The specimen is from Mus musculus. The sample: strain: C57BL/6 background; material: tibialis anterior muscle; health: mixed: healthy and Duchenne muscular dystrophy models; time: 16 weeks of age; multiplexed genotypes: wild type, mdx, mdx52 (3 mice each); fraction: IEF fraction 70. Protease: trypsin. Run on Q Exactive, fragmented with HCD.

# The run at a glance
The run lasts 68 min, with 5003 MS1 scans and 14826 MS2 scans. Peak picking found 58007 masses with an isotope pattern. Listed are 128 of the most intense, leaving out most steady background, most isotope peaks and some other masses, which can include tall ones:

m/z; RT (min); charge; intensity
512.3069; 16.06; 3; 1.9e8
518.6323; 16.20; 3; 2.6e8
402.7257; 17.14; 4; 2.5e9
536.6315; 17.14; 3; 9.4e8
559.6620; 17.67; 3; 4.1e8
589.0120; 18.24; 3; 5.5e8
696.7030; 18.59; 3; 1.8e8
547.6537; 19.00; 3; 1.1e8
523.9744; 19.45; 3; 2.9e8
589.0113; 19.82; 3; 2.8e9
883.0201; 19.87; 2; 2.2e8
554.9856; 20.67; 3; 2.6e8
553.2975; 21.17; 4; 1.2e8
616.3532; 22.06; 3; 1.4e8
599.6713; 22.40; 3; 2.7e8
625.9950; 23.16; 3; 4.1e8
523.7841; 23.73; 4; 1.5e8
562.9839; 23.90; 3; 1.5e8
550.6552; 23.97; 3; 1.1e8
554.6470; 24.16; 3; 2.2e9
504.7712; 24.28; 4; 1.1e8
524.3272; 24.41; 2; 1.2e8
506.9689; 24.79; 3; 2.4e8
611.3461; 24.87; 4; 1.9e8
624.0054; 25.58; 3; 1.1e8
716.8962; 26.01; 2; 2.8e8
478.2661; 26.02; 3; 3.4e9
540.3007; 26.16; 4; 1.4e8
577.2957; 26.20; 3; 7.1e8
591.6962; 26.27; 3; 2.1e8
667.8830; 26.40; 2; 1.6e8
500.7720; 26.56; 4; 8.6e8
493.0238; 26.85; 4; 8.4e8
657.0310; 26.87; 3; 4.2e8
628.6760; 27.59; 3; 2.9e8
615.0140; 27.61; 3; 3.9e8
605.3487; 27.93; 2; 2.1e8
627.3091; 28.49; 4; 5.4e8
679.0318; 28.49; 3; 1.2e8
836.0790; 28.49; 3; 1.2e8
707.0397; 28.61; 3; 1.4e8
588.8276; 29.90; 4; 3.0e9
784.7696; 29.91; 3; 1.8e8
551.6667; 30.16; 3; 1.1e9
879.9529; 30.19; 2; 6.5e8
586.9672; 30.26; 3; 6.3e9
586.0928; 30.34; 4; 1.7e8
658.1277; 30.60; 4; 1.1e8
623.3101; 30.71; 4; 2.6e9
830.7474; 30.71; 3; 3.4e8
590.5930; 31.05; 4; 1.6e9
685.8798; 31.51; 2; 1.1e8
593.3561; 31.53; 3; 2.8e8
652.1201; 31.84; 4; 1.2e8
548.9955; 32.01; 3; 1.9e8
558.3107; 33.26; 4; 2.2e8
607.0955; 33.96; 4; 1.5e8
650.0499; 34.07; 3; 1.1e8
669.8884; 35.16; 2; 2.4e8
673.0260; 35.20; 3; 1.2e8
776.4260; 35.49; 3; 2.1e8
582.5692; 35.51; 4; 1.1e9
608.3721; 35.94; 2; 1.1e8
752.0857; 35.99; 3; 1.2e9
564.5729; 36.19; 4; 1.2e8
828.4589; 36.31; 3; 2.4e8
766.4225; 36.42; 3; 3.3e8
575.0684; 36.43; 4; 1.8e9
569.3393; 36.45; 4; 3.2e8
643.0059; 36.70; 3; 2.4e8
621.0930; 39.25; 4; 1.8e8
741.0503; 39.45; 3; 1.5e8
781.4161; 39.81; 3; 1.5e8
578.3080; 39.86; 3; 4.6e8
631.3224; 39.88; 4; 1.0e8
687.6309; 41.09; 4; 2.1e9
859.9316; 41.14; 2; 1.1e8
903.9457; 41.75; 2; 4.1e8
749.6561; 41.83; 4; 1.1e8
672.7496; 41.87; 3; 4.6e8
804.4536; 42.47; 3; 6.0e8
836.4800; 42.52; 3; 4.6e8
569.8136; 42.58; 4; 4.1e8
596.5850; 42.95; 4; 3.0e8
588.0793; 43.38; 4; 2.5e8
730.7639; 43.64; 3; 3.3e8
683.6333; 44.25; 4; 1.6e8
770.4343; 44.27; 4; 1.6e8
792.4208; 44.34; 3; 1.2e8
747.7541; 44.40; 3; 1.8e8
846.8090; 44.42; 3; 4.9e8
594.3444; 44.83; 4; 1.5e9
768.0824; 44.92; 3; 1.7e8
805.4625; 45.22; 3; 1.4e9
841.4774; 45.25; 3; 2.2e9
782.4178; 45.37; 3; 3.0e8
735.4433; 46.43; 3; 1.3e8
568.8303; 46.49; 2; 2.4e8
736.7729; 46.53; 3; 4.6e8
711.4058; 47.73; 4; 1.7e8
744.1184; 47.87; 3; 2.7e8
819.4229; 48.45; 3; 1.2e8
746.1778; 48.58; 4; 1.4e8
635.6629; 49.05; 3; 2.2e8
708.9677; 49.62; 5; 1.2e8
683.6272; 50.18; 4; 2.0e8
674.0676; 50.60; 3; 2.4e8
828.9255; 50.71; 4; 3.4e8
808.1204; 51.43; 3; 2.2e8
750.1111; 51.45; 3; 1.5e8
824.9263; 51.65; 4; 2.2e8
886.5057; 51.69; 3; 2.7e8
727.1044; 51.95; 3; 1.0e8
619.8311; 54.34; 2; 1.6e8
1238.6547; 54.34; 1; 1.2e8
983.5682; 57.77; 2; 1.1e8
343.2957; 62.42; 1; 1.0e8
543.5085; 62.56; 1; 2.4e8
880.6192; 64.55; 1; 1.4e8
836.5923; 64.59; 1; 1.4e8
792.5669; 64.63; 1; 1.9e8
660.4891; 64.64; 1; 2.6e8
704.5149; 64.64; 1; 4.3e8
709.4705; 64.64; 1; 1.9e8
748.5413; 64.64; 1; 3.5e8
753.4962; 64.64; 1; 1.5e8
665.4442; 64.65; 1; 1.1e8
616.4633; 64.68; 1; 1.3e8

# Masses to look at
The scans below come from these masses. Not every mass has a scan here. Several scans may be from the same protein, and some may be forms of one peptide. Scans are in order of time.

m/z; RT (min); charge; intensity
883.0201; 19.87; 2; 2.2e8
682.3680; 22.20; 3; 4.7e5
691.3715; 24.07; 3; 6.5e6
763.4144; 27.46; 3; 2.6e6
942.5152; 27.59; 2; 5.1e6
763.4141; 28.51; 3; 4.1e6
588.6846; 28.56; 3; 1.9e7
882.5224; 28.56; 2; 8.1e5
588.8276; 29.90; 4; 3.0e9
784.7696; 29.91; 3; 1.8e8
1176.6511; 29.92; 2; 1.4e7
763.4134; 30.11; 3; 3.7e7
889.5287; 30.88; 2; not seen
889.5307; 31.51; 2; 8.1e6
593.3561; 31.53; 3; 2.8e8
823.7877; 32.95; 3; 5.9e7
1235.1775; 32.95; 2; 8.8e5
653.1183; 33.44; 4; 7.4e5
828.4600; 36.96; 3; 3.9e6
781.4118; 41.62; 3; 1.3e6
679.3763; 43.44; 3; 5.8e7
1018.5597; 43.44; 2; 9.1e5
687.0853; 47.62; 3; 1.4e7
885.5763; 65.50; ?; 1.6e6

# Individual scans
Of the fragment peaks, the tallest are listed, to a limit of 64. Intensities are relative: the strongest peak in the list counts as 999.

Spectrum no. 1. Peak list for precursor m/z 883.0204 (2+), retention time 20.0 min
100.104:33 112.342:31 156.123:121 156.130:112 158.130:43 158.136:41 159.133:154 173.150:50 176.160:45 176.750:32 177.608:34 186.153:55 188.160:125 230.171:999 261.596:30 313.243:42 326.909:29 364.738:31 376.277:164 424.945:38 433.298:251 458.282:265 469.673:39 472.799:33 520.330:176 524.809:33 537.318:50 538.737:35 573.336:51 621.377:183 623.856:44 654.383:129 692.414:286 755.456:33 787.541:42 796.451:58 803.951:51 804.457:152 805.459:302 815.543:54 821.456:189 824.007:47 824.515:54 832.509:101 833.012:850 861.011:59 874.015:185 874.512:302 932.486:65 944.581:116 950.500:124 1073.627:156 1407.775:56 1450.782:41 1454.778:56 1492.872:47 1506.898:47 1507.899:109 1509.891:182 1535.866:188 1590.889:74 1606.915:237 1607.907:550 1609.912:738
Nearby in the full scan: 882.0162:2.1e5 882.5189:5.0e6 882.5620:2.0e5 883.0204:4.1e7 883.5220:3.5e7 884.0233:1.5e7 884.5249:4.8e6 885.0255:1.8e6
Possible peptides: {"(+229.16)-K(+100.02)K(+229.16)EEATSGK(+229.16)": 0.90}
From: Myosin-4 (Myh4, Q5SX39) (or a close relative)
Assigned peaks:
* 376.28 = y1
* 433.30 = y2
* 520.33 = y3
* 621.38 = y4
* 692.41 = y5
* 821.46 = y6
* 950.50 = y7
* 654.38 = y8++
* 458.28 = b1
* 815.54 = b2
* 944.58 = b3
* 1073.63 = b4
* 537.32 = b4++
* 932.49 = y7-H2O
* 787.54 = a2
* 874.02 = parent-H2O++
* 874.51 = parent-NH3++
* 230.17 = tag ion

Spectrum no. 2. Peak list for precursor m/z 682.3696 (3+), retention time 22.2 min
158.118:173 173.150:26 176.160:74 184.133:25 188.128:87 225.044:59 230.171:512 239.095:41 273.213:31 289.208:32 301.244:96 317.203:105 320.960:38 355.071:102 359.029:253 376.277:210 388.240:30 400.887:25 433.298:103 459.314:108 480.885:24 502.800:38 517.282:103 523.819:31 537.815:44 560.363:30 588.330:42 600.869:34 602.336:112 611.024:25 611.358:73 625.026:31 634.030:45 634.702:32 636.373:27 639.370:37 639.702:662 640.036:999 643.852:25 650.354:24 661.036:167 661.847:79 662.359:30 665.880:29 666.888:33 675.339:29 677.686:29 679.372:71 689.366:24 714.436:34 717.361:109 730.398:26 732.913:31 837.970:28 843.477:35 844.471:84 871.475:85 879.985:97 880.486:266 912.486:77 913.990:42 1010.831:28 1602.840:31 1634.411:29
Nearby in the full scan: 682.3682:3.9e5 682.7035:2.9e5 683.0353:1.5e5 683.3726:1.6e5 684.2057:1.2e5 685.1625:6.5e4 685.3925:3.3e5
Possible peptides: {"(+229.16)-SAEAEK(+229.16)EM(+15.99)ATM(+15.99)K(+229.16)": 0.85, "something else": 0.15}
From: a variant or close relative of Myosin-4 (Myh4, Q5SX39)
Assigned peaks:
* 376.28 = y1
* 317.20 = b1
* 388.24 = b2
* 517.28 = b3
* 717.36 = b5
* 537.82 = b6++
* 602.34 = b7++
* 459.31 = y2-CH4SO
* 560.36 = y3-CH4SO
* 289.21 = a1
* 689.37 = a5
* 661.04 = parent-CH4SO+++
* 230.17 = tag ion

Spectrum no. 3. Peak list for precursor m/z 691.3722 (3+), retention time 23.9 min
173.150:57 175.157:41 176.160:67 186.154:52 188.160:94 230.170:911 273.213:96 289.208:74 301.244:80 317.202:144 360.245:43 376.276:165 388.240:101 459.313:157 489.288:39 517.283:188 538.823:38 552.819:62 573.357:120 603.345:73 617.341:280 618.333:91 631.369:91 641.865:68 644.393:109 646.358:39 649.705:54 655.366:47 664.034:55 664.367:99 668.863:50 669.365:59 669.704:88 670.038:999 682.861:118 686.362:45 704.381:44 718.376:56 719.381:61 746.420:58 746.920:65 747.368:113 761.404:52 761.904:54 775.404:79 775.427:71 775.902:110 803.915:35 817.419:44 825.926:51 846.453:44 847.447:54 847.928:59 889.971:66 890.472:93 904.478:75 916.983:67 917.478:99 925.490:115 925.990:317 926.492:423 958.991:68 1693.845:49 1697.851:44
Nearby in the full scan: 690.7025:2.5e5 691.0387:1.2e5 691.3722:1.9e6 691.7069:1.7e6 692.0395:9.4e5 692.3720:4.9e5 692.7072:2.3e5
Possible peptides: {"(+229.16)-SAETEK(+229.16)EMANM(+15.99)K(+229.16)": 0.98}
From: Myosin-4 (Myh4, Q5SX39) (or a close relative)
Assigned peaks:
* 376.28 = y1
* 317.20 = b1
* 388.24 = b2
* 517.28 = b3
* 618.33 = b4
* 747.37 = b5
* 552.82 = b6++
* 617.34 = b7++
* 682.86 = b8++
* 718.38 = b9++
* 775.40 = b10++
* 459.31 = y2-CH4SO
* 573.36 = y3-CH4SO
* 644.39 = y4-CH4SO
* 904.48 = y6-CH4SO
* 719.38 = y8-NH3++
* 289.21 = a1
* 360.25 = a2
* 489.29 = a3
* 670.04 = parent-CH4SO+++
* 230.17 = tag ion
* 775.90 = b10++ isotope

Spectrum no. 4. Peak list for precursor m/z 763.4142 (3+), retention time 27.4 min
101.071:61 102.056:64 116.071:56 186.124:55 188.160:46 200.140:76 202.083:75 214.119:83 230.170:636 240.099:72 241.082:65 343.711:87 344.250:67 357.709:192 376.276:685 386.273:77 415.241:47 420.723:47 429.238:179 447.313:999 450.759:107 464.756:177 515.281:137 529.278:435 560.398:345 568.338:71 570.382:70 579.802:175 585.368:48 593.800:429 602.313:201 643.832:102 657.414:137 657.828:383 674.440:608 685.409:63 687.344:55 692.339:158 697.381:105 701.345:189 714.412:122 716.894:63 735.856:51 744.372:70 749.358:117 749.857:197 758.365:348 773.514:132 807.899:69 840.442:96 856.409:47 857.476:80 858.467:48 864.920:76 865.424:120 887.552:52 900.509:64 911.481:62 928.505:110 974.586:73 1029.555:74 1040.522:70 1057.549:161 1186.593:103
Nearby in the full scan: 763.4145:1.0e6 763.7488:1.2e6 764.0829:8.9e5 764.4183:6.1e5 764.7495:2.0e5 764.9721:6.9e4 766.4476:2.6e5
Possible peptides: {"(+229.16)-RQAEE(+14.02)AEEQSNVNLAK(+229.16)": 0.90}
From: Myosin-4 (Myh4, Q5SX39) (or a close relative)
Assigned peaks:
* 376.28 = y1
* 447.31 = y2
* 560.40 = y3
* 674.44 = y4
* 773.51 = y5
* 887.55 = y6
* 974.59 = y7
* 386.27 = b1
* 585.37 = b3
* 714.41 = b4
* 357.71 = b4++
* 857.48 = b5
* 429.24 = b5++
* 928.51 = b6
* 464.76 = b6++
* 1057.55 = b7
* 529.28 = b7++
* 1186.59 = b8
* 593.80 = b8++
* 657.83 = b9++
* 701.35 = b10++
* 758.37 = b11++
* 807.90 = b12++
* 864.92 = b13++
* 657.41 = y4-NH3
* 568.34 = b3-NH3
* 697.38 = b4-NH3
* 840.44 = b5-NH3
* 420.72 = b5-NH3++
* 911.48 = b6-NH3
* 1040.52 = b7-NH3
* 692.34 = b10-H2O++
* 749.36 = b11-H2O++
* 749.86 = b11-NH3++
* 856.41 = b13-NH3++
* 900.51 = a6
* 1029.56 = a7
* 186.12 = int(NV-CO)
* 202.08 = int(SN)
* 214.12 = int(NV)
* 101.07 = imm(Q)
* 102.06 = imm(E)
* 230.17 = tag ion
* 865.42 = b13++ isotope

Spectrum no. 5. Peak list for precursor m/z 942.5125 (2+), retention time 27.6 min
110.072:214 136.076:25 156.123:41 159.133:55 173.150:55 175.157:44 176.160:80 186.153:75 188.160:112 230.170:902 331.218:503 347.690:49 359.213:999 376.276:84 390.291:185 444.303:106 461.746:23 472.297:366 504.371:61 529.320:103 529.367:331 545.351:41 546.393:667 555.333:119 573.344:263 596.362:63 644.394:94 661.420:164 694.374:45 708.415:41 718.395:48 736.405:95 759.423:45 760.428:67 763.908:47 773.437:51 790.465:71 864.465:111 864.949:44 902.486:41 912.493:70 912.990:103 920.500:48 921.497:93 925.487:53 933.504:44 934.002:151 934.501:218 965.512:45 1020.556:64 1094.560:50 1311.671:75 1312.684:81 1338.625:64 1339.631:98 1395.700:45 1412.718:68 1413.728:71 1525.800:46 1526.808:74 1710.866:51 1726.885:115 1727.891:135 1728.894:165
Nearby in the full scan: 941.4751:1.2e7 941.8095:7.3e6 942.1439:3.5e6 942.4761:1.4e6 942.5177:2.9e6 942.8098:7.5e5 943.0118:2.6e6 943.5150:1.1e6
Possible peptides: {"(+229.16)-ELTYQTEEDR(+14.02)K(+229.16)": 0.90}
From: Myosin-4 (Myh4, Q5SX39) (or a close relative)
Assigned peaks:
* 376.28 = y1
* 546.39 = y2
* 661.42 = y3
* 790.47 = y4
* 1020.56 = y6
* 1311.67 = y8
* 1412.72 = y9
* 1525.80 = y10
* 359.21 = b1
* 472.30 = b2
* 573.34 = b3
* 736.41 = b4
* 864.47 = b5
* 965.51 = b6
* 1094.56 = b7
* 1338.63 = b9
* 529.37 = y2-NH3
* 644.39 = y3-NH3
* 773.44 = y4-NH3
* 902.49 = y5-NH3
* 1395.70 = y9-NH3
* 555.33 = b3-H2O
* 718.40 = b4-H2O
* 331.22 = a1
* 444.30 = a2
* 545.35 = a3
* 708.42 = a4
* 933.50 = parent-H2O++
* 934.00 = parent-NH3++
* 136.08 = imm(Y)
* 230.17 = tag ion
* 934.50 = parent-NH3++ isotope
* 1312.68 = y8 isotope
* 1339.63 = b9 isotope
* 1413.73 = y9 isotope
* 1526.81 = y10 isotope

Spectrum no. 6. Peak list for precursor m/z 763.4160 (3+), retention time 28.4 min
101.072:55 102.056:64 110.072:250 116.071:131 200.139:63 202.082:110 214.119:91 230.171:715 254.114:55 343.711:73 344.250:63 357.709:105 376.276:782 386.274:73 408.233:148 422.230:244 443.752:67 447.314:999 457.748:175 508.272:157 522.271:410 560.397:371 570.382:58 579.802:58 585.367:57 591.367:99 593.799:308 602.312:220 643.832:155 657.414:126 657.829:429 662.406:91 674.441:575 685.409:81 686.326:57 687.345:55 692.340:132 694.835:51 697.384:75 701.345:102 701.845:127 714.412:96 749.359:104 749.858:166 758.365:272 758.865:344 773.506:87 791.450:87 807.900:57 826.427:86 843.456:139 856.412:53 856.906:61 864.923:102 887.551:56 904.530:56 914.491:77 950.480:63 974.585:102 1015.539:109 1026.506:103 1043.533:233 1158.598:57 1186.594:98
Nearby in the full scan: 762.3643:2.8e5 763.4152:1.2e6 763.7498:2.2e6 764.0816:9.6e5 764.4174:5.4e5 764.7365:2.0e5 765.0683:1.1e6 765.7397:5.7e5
The same precursor as scan 4. A modification may sit on another residue here, which would move the fragments between the two sites. Recurring here: scan 4's b13++, y1, y2, y3, y4, y5, y6 and y7.
Possible peptides: {"(+229.16)-RQAEEAEE(+14.02)QSNVNLAK(+229.16)": 0.90}
From: Myosin-4 (Myh4, Q5SX39) (or a close relative)
Assigned peaks:
* 376.28 = y1
* 447.31 = y2
* 560.40 = y3
* 674.44 = y4
* 773.51 = y5
* 887.55 = y6
* 974.59 = y7
* 386.27 = b1
* 585.37 = b3
* 714.41 = b4
* 357.71 = b4++
* 843.46 = b5
* 422.23 = b5++
* 914.49 = b6
* 457.75 = b6++
* 1043.53 = b7
* 522.27 = b7++
* 1186.59 = b8
* 593.80 = b8++
* 657.83 = b9++
* 701.35 = b10++
* 758.37 = b11++
* 807.90 = b12++
* 864.92 = b13++
* 657.41 = y4-NH3
* 697.38 = b4-NH3
* 826.43 = b5-NH3
* 1026.51 = b7-NH3
* 692.34 = b10-H2O++
* 749.36 = b11-H2O++
* 749.86 = b11-NH3++
* 856.41 = b13-NH3++
* 1015.54 = a7
* 1158.60 = a8
* 202.08 = int(SN)
* 214.12 = int(NV)
* 101.07 = imm(Q)
* 102.06 = imm(E)
* 230.17 = tag ion
* 701.85 = b10++ isotope
* 758.87 = b11++ isotope
* 856.91 = b13-NH3++ isotope

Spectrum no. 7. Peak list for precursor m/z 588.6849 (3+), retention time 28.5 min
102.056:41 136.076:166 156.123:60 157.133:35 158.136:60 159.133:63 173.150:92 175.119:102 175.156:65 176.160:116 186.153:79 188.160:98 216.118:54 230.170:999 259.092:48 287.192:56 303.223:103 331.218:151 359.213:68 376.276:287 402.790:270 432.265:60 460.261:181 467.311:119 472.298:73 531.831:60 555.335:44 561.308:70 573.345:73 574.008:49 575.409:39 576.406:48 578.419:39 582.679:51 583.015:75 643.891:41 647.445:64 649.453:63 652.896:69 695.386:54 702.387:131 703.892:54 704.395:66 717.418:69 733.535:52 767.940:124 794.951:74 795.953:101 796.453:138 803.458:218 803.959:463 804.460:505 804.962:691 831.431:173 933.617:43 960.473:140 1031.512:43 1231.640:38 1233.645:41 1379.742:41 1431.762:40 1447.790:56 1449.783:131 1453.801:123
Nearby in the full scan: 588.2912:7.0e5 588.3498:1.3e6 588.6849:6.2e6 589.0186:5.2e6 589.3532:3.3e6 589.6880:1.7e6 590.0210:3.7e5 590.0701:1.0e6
Possible peptides: {"(+229.16)-TEELEEAK(+229.16)K(+229.16)": 0.95, "(+229.16)-TELEEEAK(+229.16)K(+229.16)": 0.05}
The peaks leave doubt about the order of one residue pair.
From: Myosin-4 (Myh4, Q5SX39) (or a close relative)
Assigned peaks (top candidate):
* 376.28 = y1
* 733.54 = y2
* 402.79 = y3++
* 933.62 = y4
* 467.31 = y4++
* 531.83 = y5++
* 652.90 = y7++
* 717.42 = y8++
* 331.22 = b1
* 460.26 = b2
* 702.39 = b4
* 831.43 = b5
* 960.47 = b6
* 1031.51 = b7
* 643.89 = y7-H2O++
* 303.22 = a1
* 432.27 = a2
* 561.31 = a3
* 582.68 = parent-H2O+++
* 102.06 = imm(E)
* 230.17 = tag ion
* 583.02 = parent-H2O+++ isotope

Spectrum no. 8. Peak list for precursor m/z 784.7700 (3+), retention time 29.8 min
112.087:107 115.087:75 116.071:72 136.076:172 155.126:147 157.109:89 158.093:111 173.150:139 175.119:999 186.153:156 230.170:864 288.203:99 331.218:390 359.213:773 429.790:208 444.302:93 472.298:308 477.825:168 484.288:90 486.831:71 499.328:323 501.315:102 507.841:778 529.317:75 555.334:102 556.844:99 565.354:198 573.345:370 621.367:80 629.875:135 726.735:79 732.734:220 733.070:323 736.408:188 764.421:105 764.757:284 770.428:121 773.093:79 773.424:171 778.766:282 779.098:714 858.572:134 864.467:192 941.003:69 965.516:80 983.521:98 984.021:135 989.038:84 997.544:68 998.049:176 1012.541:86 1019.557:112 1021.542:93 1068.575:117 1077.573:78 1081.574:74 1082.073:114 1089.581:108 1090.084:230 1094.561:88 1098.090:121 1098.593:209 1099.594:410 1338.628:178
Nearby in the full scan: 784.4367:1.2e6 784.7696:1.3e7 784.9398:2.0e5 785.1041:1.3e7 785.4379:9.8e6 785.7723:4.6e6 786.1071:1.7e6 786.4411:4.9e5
Against scan 5, the neutral mass is about 468.28 Da heavier. The peaks in common include scan 5's b1, b2, b3, b4, b5, b6, b7 and b9.
Possible peptides: {"(+229.16)-ELTYQTEEDRK(+229.16)NVLR": 0.99}
From: Myosin-4 (Myh4, Q5SX39) (or a close relative)
Assigned peaks:
* 175.12 = y1
* 288.20 = y2
* 501.32 = y4
* 858.57 = y5
* 429.79 = y5++
* 507.84 = y6++
* 565.35 = y7++
* 629.88 = y8++
* 941.00 = y13++
* 997.54 = y14++
* 359.21 = b1
* 472.30 = b2
* 573.35 = b3
* 736.41 = b4
* 864.47 = b5
* 965.52 = b6
* 1094.56 = b7
* 1338.63 = b9
* 983.52 = b12++
* 157.11 = y1-H2O
* 158.09 = y1-NH3
* 484.29 = y4-NH3
* 499.33 = y6-NH3++
* 556.84 = y7-NH3++
* 621.37 = y8-NH3++
* 989.04 = y14-NH3++
* 555.33 = b3-H2O
* 331.22 = a1
* 444.30 = a2
* 778.77 = parent-H2O+++
* 779.10 = parent-NH3+++
* 112.09 = imm(R-NH3)
* 136.08 = imm(Y)
* 230.17 = tag ion
* 984.02 = b12++ isotope

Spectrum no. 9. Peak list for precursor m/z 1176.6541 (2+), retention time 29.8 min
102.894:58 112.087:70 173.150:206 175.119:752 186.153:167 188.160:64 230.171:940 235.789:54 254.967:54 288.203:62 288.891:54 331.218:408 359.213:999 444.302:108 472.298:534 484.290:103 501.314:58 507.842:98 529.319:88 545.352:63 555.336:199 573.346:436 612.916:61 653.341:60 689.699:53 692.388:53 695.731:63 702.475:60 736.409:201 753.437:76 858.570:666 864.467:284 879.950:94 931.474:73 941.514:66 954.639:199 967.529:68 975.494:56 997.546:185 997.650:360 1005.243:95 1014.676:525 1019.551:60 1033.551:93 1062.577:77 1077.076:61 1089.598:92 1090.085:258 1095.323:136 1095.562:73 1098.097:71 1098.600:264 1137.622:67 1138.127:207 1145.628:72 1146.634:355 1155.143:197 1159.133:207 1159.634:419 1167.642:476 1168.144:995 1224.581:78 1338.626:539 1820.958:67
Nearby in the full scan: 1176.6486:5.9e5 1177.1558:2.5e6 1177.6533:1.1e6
The same neutral mass as scan 8, at another charge and at about the same time. Recurring here: that scan's b4, b5, b9, y1, y2, y4, y5 and y14++.
Possible peptides: {"(+229.16)-ELTYQTEEDRK(+229.16)NVLR": 0.99}
From: Myosin-4 (Myh4, Q5SX39) (or a close relative)
Assigned peaks:
* 175.12 = y1
* 288.20 = y2
* 501.31 = y4
* 858.57 = y5
* 1014.68 = y6
* 997.55 = y14++
* 359.21 = b1
* 472.30 = b2
* 573.35 = b3
* 736.41 = b4
* 864.47 = b5
* 1338.63 = b9
* 1089.60 = b14++
* 484.29 = y4-NH3
* 997.65 = y6-NH3
* 555.34 = b3-H2O
* 331.22 = a1
* 444.30 = a2
* 545.35 = a3
* 1167.64 = parent-H2O++
* 1168.14 = parent-NH3++
* 112.09 = imm(R-NH3)
* 230.17 = tag ion

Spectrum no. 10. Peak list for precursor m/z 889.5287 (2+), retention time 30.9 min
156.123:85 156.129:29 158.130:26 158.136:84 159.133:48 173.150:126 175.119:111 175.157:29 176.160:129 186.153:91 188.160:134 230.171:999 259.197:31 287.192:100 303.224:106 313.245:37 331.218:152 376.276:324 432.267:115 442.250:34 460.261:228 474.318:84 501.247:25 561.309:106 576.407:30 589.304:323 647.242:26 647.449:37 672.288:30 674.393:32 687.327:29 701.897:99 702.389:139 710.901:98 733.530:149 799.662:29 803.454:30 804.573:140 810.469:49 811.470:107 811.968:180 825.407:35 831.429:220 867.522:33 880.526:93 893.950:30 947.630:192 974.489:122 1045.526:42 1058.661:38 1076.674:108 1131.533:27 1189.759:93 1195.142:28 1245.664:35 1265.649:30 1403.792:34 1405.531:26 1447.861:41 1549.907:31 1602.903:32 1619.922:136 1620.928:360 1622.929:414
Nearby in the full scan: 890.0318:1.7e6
Possible peptides: unidentified

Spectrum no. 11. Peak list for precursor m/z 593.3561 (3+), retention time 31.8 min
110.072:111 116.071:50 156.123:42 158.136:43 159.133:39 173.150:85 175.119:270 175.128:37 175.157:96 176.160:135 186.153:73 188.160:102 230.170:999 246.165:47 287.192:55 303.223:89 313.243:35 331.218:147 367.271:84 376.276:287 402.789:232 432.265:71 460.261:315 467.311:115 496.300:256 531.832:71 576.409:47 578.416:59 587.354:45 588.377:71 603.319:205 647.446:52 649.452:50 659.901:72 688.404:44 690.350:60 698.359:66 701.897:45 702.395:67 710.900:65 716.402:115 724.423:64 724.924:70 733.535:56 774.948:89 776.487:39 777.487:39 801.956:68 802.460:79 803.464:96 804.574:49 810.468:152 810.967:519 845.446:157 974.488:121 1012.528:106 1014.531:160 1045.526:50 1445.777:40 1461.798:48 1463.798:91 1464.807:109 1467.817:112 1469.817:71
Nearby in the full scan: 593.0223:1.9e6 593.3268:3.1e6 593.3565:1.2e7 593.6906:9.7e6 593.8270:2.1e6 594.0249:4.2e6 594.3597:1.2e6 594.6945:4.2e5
Compared with scan 7, this peptide measures about 14.01 Da heavier. The peaks in common include scan 7's b1, b2, y1, y2, y3++, y4++ and y5++. Moved by the same mass, divided by the ion's charge: that scan's b4 to 716.40, b5 to 845.45, b6 to 974.49, b7 to 1045.53, y7++ to 659.90.
Possible peptides: {"(+229.16)-TEE(+14.02)LEEAK(+229.16)K(+229.16)": 0.90}
From: Myosin-4 (Myh4, Q5SX39) (or a close relative)
Assigned peaks:
* 376.28 = y1
* 733.54 = y2
* 367.27 = y2++
* 804.57 = y3
* 402.79 = y3++
* 467.31 = y4++
* 531.83 = y5++
* 588.38 = y6++
* 659.90 = y7++
* 724.42 = y8++
* 331.22 = b1
* 460.26 = b2
* 603.32 = b3
* 716.40 = b4
* 845.45 = b5
* 974.49 = b6
* 1045.53 = b7
* 701.90 = b8++
* 303.22 = a1
* 432.27 = a2
* 688.40 = a4
* 587.35 = parent-H2O+++
* 230.17 = tag ion
* 702.40 = b8++ isotope
* 724.92 = y8++ isotope

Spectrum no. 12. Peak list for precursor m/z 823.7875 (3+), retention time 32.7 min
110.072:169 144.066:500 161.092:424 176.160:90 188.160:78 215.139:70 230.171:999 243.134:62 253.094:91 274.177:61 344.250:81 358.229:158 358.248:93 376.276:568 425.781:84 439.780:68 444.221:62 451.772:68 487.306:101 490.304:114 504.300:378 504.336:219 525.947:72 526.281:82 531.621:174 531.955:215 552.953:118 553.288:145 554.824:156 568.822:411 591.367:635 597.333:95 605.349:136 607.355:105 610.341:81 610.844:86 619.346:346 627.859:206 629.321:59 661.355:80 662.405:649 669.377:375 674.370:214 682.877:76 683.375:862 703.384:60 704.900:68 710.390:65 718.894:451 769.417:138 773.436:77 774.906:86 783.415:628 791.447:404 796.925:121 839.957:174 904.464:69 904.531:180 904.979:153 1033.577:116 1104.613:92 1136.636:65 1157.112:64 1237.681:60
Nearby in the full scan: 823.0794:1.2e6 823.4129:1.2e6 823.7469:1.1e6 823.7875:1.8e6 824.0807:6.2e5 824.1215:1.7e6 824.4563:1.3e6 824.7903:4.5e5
Possible peptides: {"(+229.16)-QK(+229.16)YEETQAELEASQK(+229.16)": 0.99}
From: Myosin-4 (Myh4, Q5SX39)
Assigned peaks:
* 376.28 = y1
* 504.34 = y2
* 591.37 = y3
* 662.41 = y4
* 791.45 = y5
* 904.53 = y6
* 1033.58 = y7
* 1104.61 = y8
* 358.23 = b1
* 358.25 = b2++
* 439.78 = b3++
* 504.30 = b4++
* 1136.64 = b5
* 568.82 = b5++
* 1237.68 = b6
* 619.35 = b6++
* 683.38 = b7++
* 718.89 = b8++
* 783.42 = b9++
* 839.96 = b10++
* 487.31 = y2-NH3
* 773.44 = y5-H2O
* 610.34 = b6-H2O++
* 674.37 = b7-H2O++
* 774.91 = b9-NH3++
* 215.14 = int(EL-CO)
* 243.13 = int(EL)
* 230.17 = tag ion
* 610.84 = b6-H2O++ isotope

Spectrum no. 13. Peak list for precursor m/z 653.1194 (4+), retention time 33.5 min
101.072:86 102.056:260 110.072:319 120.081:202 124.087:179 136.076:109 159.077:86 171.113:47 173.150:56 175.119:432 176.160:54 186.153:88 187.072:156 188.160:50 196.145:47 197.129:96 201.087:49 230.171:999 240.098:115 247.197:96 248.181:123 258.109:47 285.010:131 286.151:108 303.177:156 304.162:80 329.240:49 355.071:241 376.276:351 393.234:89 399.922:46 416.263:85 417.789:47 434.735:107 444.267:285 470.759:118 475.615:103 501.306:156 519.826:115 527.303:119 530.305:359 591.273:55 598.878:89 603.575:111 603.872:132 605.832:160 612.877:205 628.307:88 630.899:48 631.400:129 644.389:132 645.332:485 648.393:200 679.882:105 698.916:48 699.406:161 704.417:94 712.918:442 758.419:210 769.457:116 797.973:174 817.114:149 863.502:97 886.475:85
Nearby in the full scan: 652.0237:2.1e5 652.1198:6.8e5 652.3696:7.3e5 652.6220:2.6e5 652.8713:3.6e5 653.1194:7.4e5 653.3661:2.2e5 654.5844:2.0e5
Possible peptides: {"(+229.16)-KK(+229.16)HADSVAELGEQIDNLQR": 0.55, "K(+229.16)K(+229.16)HADSVAELGEQIDNLQR": 0.45}
The site of the modification is ambiguous.
From: Myosin-4 (Myh4, Q5SX39) (or a close relative)
Assigned peaks (top candidate):
* 175.12 = y1
* 303.18 = y2
* 416.26 = y3
* 530.31 = y4
* 645.33 = y5
* 758.42 = y6
* 886.48 = y7
* 519.83 = b5++
* 612.88 = b7++
* 648.39 = b8++
* 712.92 = b9++
* 475.62 = b9+++
* 769.46 = b10++
* 797.97 = b11++
* 286.15 = y2-NH3
* 628.31 = y5-NH3
* 434.74 = y7-H2O++
* 417.79 = b3-H2O++
* 603.87 = b7-H2O++
* 159.08 = int(AD-CO)
* 171.11 = int(VA)
* 187.07 = int(AD)
* 201.09 = int(AE)
* 240.10 = int(EQ-H2O)
* 258.11 = int(EQ)
* 101.07 = imm(Q)
* 102.06 = imm(E)
* 110.07 = imm(H)
* 230.17 = tag ion

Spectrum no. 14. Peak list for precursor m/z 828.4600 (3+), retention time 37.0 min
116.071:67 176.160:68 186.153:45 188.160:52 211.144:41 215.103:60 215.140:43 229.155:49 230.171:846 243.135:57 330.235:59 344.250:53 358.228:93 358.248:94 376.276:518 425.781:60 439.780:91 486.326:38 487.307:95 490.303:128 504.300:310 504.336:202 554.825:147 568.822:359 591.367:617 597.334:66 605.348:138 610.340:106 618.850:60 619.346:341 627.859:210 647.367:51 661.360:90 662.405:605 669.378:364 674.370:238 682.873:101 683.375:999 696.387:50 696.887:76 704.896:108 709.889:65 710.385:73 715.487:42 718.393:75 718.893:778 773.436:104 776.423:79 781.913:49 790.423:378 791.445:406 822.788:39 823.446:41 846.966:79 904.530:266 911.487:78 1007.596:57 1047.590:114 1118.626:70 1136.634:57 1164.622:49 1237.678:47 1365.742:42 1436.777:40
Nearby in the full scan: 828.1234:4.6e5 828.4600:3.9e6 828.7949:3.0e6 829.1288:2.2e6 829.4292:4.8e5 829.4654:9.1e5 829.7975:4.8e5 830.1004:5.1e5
Compared with scan 12, this peptide measures about 14.02 Da heavier. Shared peaks include scan 12's b7++, b8++, y1, y2, y3, y4, y5 and y6. Shifted by that mass, divided by the ion's charge: that scan's b9++ to 790.42, b10++ to 846.97, y7 to 1047.59, y8 to 1118.63.
Possible peptides: {"(+229.16)-QK(+229.16)YEETQAE(+14.02)LEASQK(+229.16)": 0.90}
From: Myosin-4 (Myh4, Q5SX39)
Assigned peaks:
* 376.28 = y1
* 504.34 = y2
* 591.37 = y3
* 662.41 = y4
* 791.45 = y5
* 904.53 = y6
* 1047.59 = y7
* 1118.63 = y8
* 674.37 = y10++
* 358.23 = b1
* 715.49 = b2
* 358.25 = b2++
* 439.78 = b3++
* 1007.60 = b4
* 504.30 = b4++
* 1136.63 = b5
* 568.82 = b5++
* 1237.68 = b6
* 619.35 = b6++
* 1365.74 = b7
* 683.38 = b7++
* 1436.78 = b8
* 718.89 = b8++
* 790.42 = b9++
* 846.97 = b10++
* 911.49 = b11++
* 486.33 = y2-H2O
* 487.31 = y2-NH3
* 773.44 = y5-H2O
* 610.34 = b6-H2O++
* 709.89 = b8-H2O++
* 710.39 = b8-NH3++
* 781.91 = b9-NH3++
* 330.24 = a1
* 822.79 = parent-NH3+++
* 215.10 = int(AE(+14.02))
* 215.14 = int(LE-CO)
* 243.14 = int(LE)
* 230.17 = tag ion

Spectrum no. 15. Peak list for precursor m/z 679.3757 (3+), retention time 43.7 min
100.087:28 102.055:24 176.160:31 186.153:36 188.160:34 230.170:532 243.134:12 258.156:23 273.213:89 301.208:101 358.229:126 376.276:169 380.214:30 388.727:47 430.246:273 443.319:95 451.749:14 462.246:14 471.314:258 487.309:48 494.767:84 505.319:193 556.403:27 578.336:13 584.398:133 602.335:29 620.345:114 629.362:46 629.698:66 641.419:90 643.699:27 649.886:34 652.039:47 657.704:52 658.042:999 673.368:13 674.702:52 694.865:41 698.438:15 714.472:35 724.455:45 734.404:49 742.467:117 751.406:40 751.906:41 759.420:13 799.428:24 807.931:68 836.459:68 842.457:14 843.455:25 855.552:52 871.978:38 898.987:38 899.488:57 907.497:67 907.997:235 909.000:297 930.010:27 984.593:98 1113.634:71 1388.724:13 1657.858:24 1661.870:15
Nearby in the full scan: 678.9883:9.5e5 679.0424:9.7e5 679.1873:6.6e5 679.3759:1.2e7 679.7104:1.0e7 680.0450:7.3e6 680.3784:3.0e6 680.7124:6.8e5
Possible peptides: {"(+229.16)-AGLLGTLEEM(+15.99)RDEK(+229.16)": 0.99}
From: Myosin-4 (Myh4, Q5SX39)
Assigned peaks:
* 376.28 = y1
* 505.32 = y2
* 620.35 = y3
* 388.73 = y4++
* 462.25 = y5++
* 301.21 = b1
* 358.23 = b2
* 471.31 = b3
* 584.40 = b4
* 641.42 = b5
* 742.47 = b6
* 855.55 = b7
* 984.59 = b8
* 1113.63 = b9
* 487.31 = y2-H2O
* 602.34 = y3-H2O
* 759.42 = y4-NH3
* 380.21 = y4-NH3++
* 430.25 = y5-CH4SO++
* 1388.72 = y10-CH4SO
* 1661.87 = y12-NH3
* 724.46 = b6-H2O
* 273.21 = a1
* 443.32 = a3
* 556.40 = a4
* 714.47 = a6
* 658.04 = parent-CH4SO+++
* 673.37 = parent-H2O+++
* 102.06 = imm(E)
* 230.17 = tag ion

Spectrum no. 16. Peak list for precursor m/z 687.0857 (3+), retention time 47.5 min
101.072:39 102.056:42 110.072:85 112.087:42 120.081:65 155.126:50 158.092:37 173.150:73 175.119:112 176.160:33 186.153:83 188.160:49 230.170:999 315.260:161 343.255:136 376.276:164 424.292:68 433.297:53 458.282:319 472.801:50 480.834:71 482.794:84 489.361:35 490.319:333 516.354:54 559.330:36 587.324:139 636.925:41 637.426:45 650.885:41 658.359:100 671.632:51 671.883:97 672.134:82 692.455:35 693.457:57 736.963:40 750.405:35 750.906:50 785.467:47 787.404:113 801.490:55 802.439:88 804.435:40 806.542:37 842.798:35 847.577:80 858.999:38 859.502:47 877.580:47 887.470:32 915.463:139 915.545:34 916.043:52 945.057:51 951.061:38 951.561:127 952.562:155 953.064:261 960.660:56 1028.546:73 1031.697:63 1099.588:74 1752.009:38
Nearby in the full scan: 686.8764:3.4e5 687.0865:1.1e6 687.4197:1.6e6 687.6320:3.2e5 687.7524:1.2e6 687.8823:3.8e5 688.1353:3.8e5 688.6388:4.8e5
Possible peptides: {"(+229.16)-LDEAEQLALK(+229.16)GGK(+229.16)": 0.50, "(+229.16)-LDEAEQIALK(+229.16)GGK(+229.16)": 0.50}
Leucine and isoleucine cannot be told apart here.
From: Myosin-4 (Myh4, Q5SX39) (or a close relative)
Assigned peaks (top candidate):
* 376.28 = y1
* 433.30 = y2
* 490.32 = y3
* 847.58 = y4
* 424.29 = y4++
* 960.66 = y5
* 480.83 = y5++
* 1031.70 = y6
* 516.35 = y6++
* 636.93 = y8++
* 736.96 = y10++
* 801.49 = y11++
* 859.00 = y12++
* 343.26 = b1
* 458.28 = b2
* 587.32 = b3
* 658.36 = b4
* 787.40 = b5
* 915.46 = b6
* 1028.55 = b7
* 1099.59 = b8
* 785.47 = b10++
* 315.26 = a1
* 559.33 = a3
* 887.47 = a6
* 101.07 = imm(Q)
* 102.06 = imm(E)
* 230.17 = tag ion
* 637.43 = y8++ isotope
* 859.50 = y12++ isotope

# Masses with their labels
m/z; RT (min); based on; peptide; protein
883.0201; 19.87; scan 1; (+229.16)-K(+100.02)K(+229.16)EEATSGK(+229.16); Myh4 (or a close relative)
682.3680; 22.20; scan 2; (+229.16)-SAEAEK(+229.16)EM(+15.99)ATM(+15.99)K(+229.16); a variant or close relative of Myh4
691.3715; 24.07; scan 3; (+229.16)-SAETEK(+229.16)EMANM(+15.99)K(+229.16); Myh4 (or a close relative)
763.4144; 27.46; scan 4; (+229.16)-RQAEE(+14.02)AEEQSNVNLAK(+229.16); Myh4 (or a close relative)
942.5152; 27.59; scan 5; (+229.16)-ELTYQTEEDR(+14.02)K(+229.16); Myh4 (or a close relative)
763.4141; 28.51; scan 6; (+229.16)-RQAEEAEE(+14.02)QSNVNLAK(+229.16); Myh4 (or a close relative)
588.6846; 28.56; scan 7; (+229.16)-TEELEEAK(+229.16)K(+229.16); Myh4 (or a close relative)
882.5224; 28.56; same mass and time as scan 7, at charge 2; (+229.16)-TEELEEAK(+229.16)K(+229.16); Myh4 (or a close relative)
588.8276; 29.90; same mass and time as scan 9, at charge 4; (+229.16)-ELTYQTEEDRK(+229.16)NVLR; Myh4 (or a close relative)
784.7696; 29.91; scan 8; (+229.16)-ELTYQTEEDRK(+229.16)NVLR; Myh4 (or a close relative)
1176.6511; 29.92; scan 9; (+229.16)-ELTYQTEEDRK(+229.16)NVLR; Myh4 (or a close relative)
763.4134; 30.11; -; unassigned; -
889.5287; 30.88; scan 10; unassigned; -
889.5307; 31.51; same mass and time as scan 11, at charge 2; (+229.16)-TEE(+14.02)LEEAK(+229.16)K(+229.16); Myh4 (or a close relative)
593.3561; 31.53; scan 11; (+229.16)-TEE(+14.02)LEEAK(+229.16)K(+229.16); Myh4 (or a close relative)
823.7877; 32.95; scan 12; (+229.16)-QK(+229.16)YEETQAELEASQK(+229.16); Myh4
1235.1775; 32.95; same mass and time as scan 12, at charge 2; (+229.16)-QK(+229.16)YEETQAELEASQK(+229.16); Myh4
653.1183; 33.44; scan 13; (+229.16)-KK(+229.16)HADSVAELGEQIDNLQR (site uncertain); Myh4 (or a close relative)
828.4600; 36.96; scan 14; (+229.16)-QK(+229.16)YEETQAE(+14.02)LEASQK(+229.16); Myh4
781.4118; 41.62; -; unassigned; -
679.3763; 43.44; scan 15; (+229.16)-AGLLGTLEEM(+15.99)RDEK(+229.16); Myh4
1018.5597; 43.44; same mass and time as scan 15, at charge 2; (+229.16)-AGLLGTLEEM(+15.99)RDEK(+229.16); Myh4
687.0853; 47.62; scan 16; (+229.16)-LDEAEQLALK(+229.16)GGK(+229.16) (I or L uncertain); Myh4 (or a close relative)
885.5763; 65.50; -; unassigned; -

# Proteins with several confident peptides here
- Scans 1, 2, 3, 4, 5, 6, 7, 8, 9, 11, 12, 13, 14, 15 and 16: 11 peptides of Myosin-4 (Myh4, Q5SX39) or of its close relatives.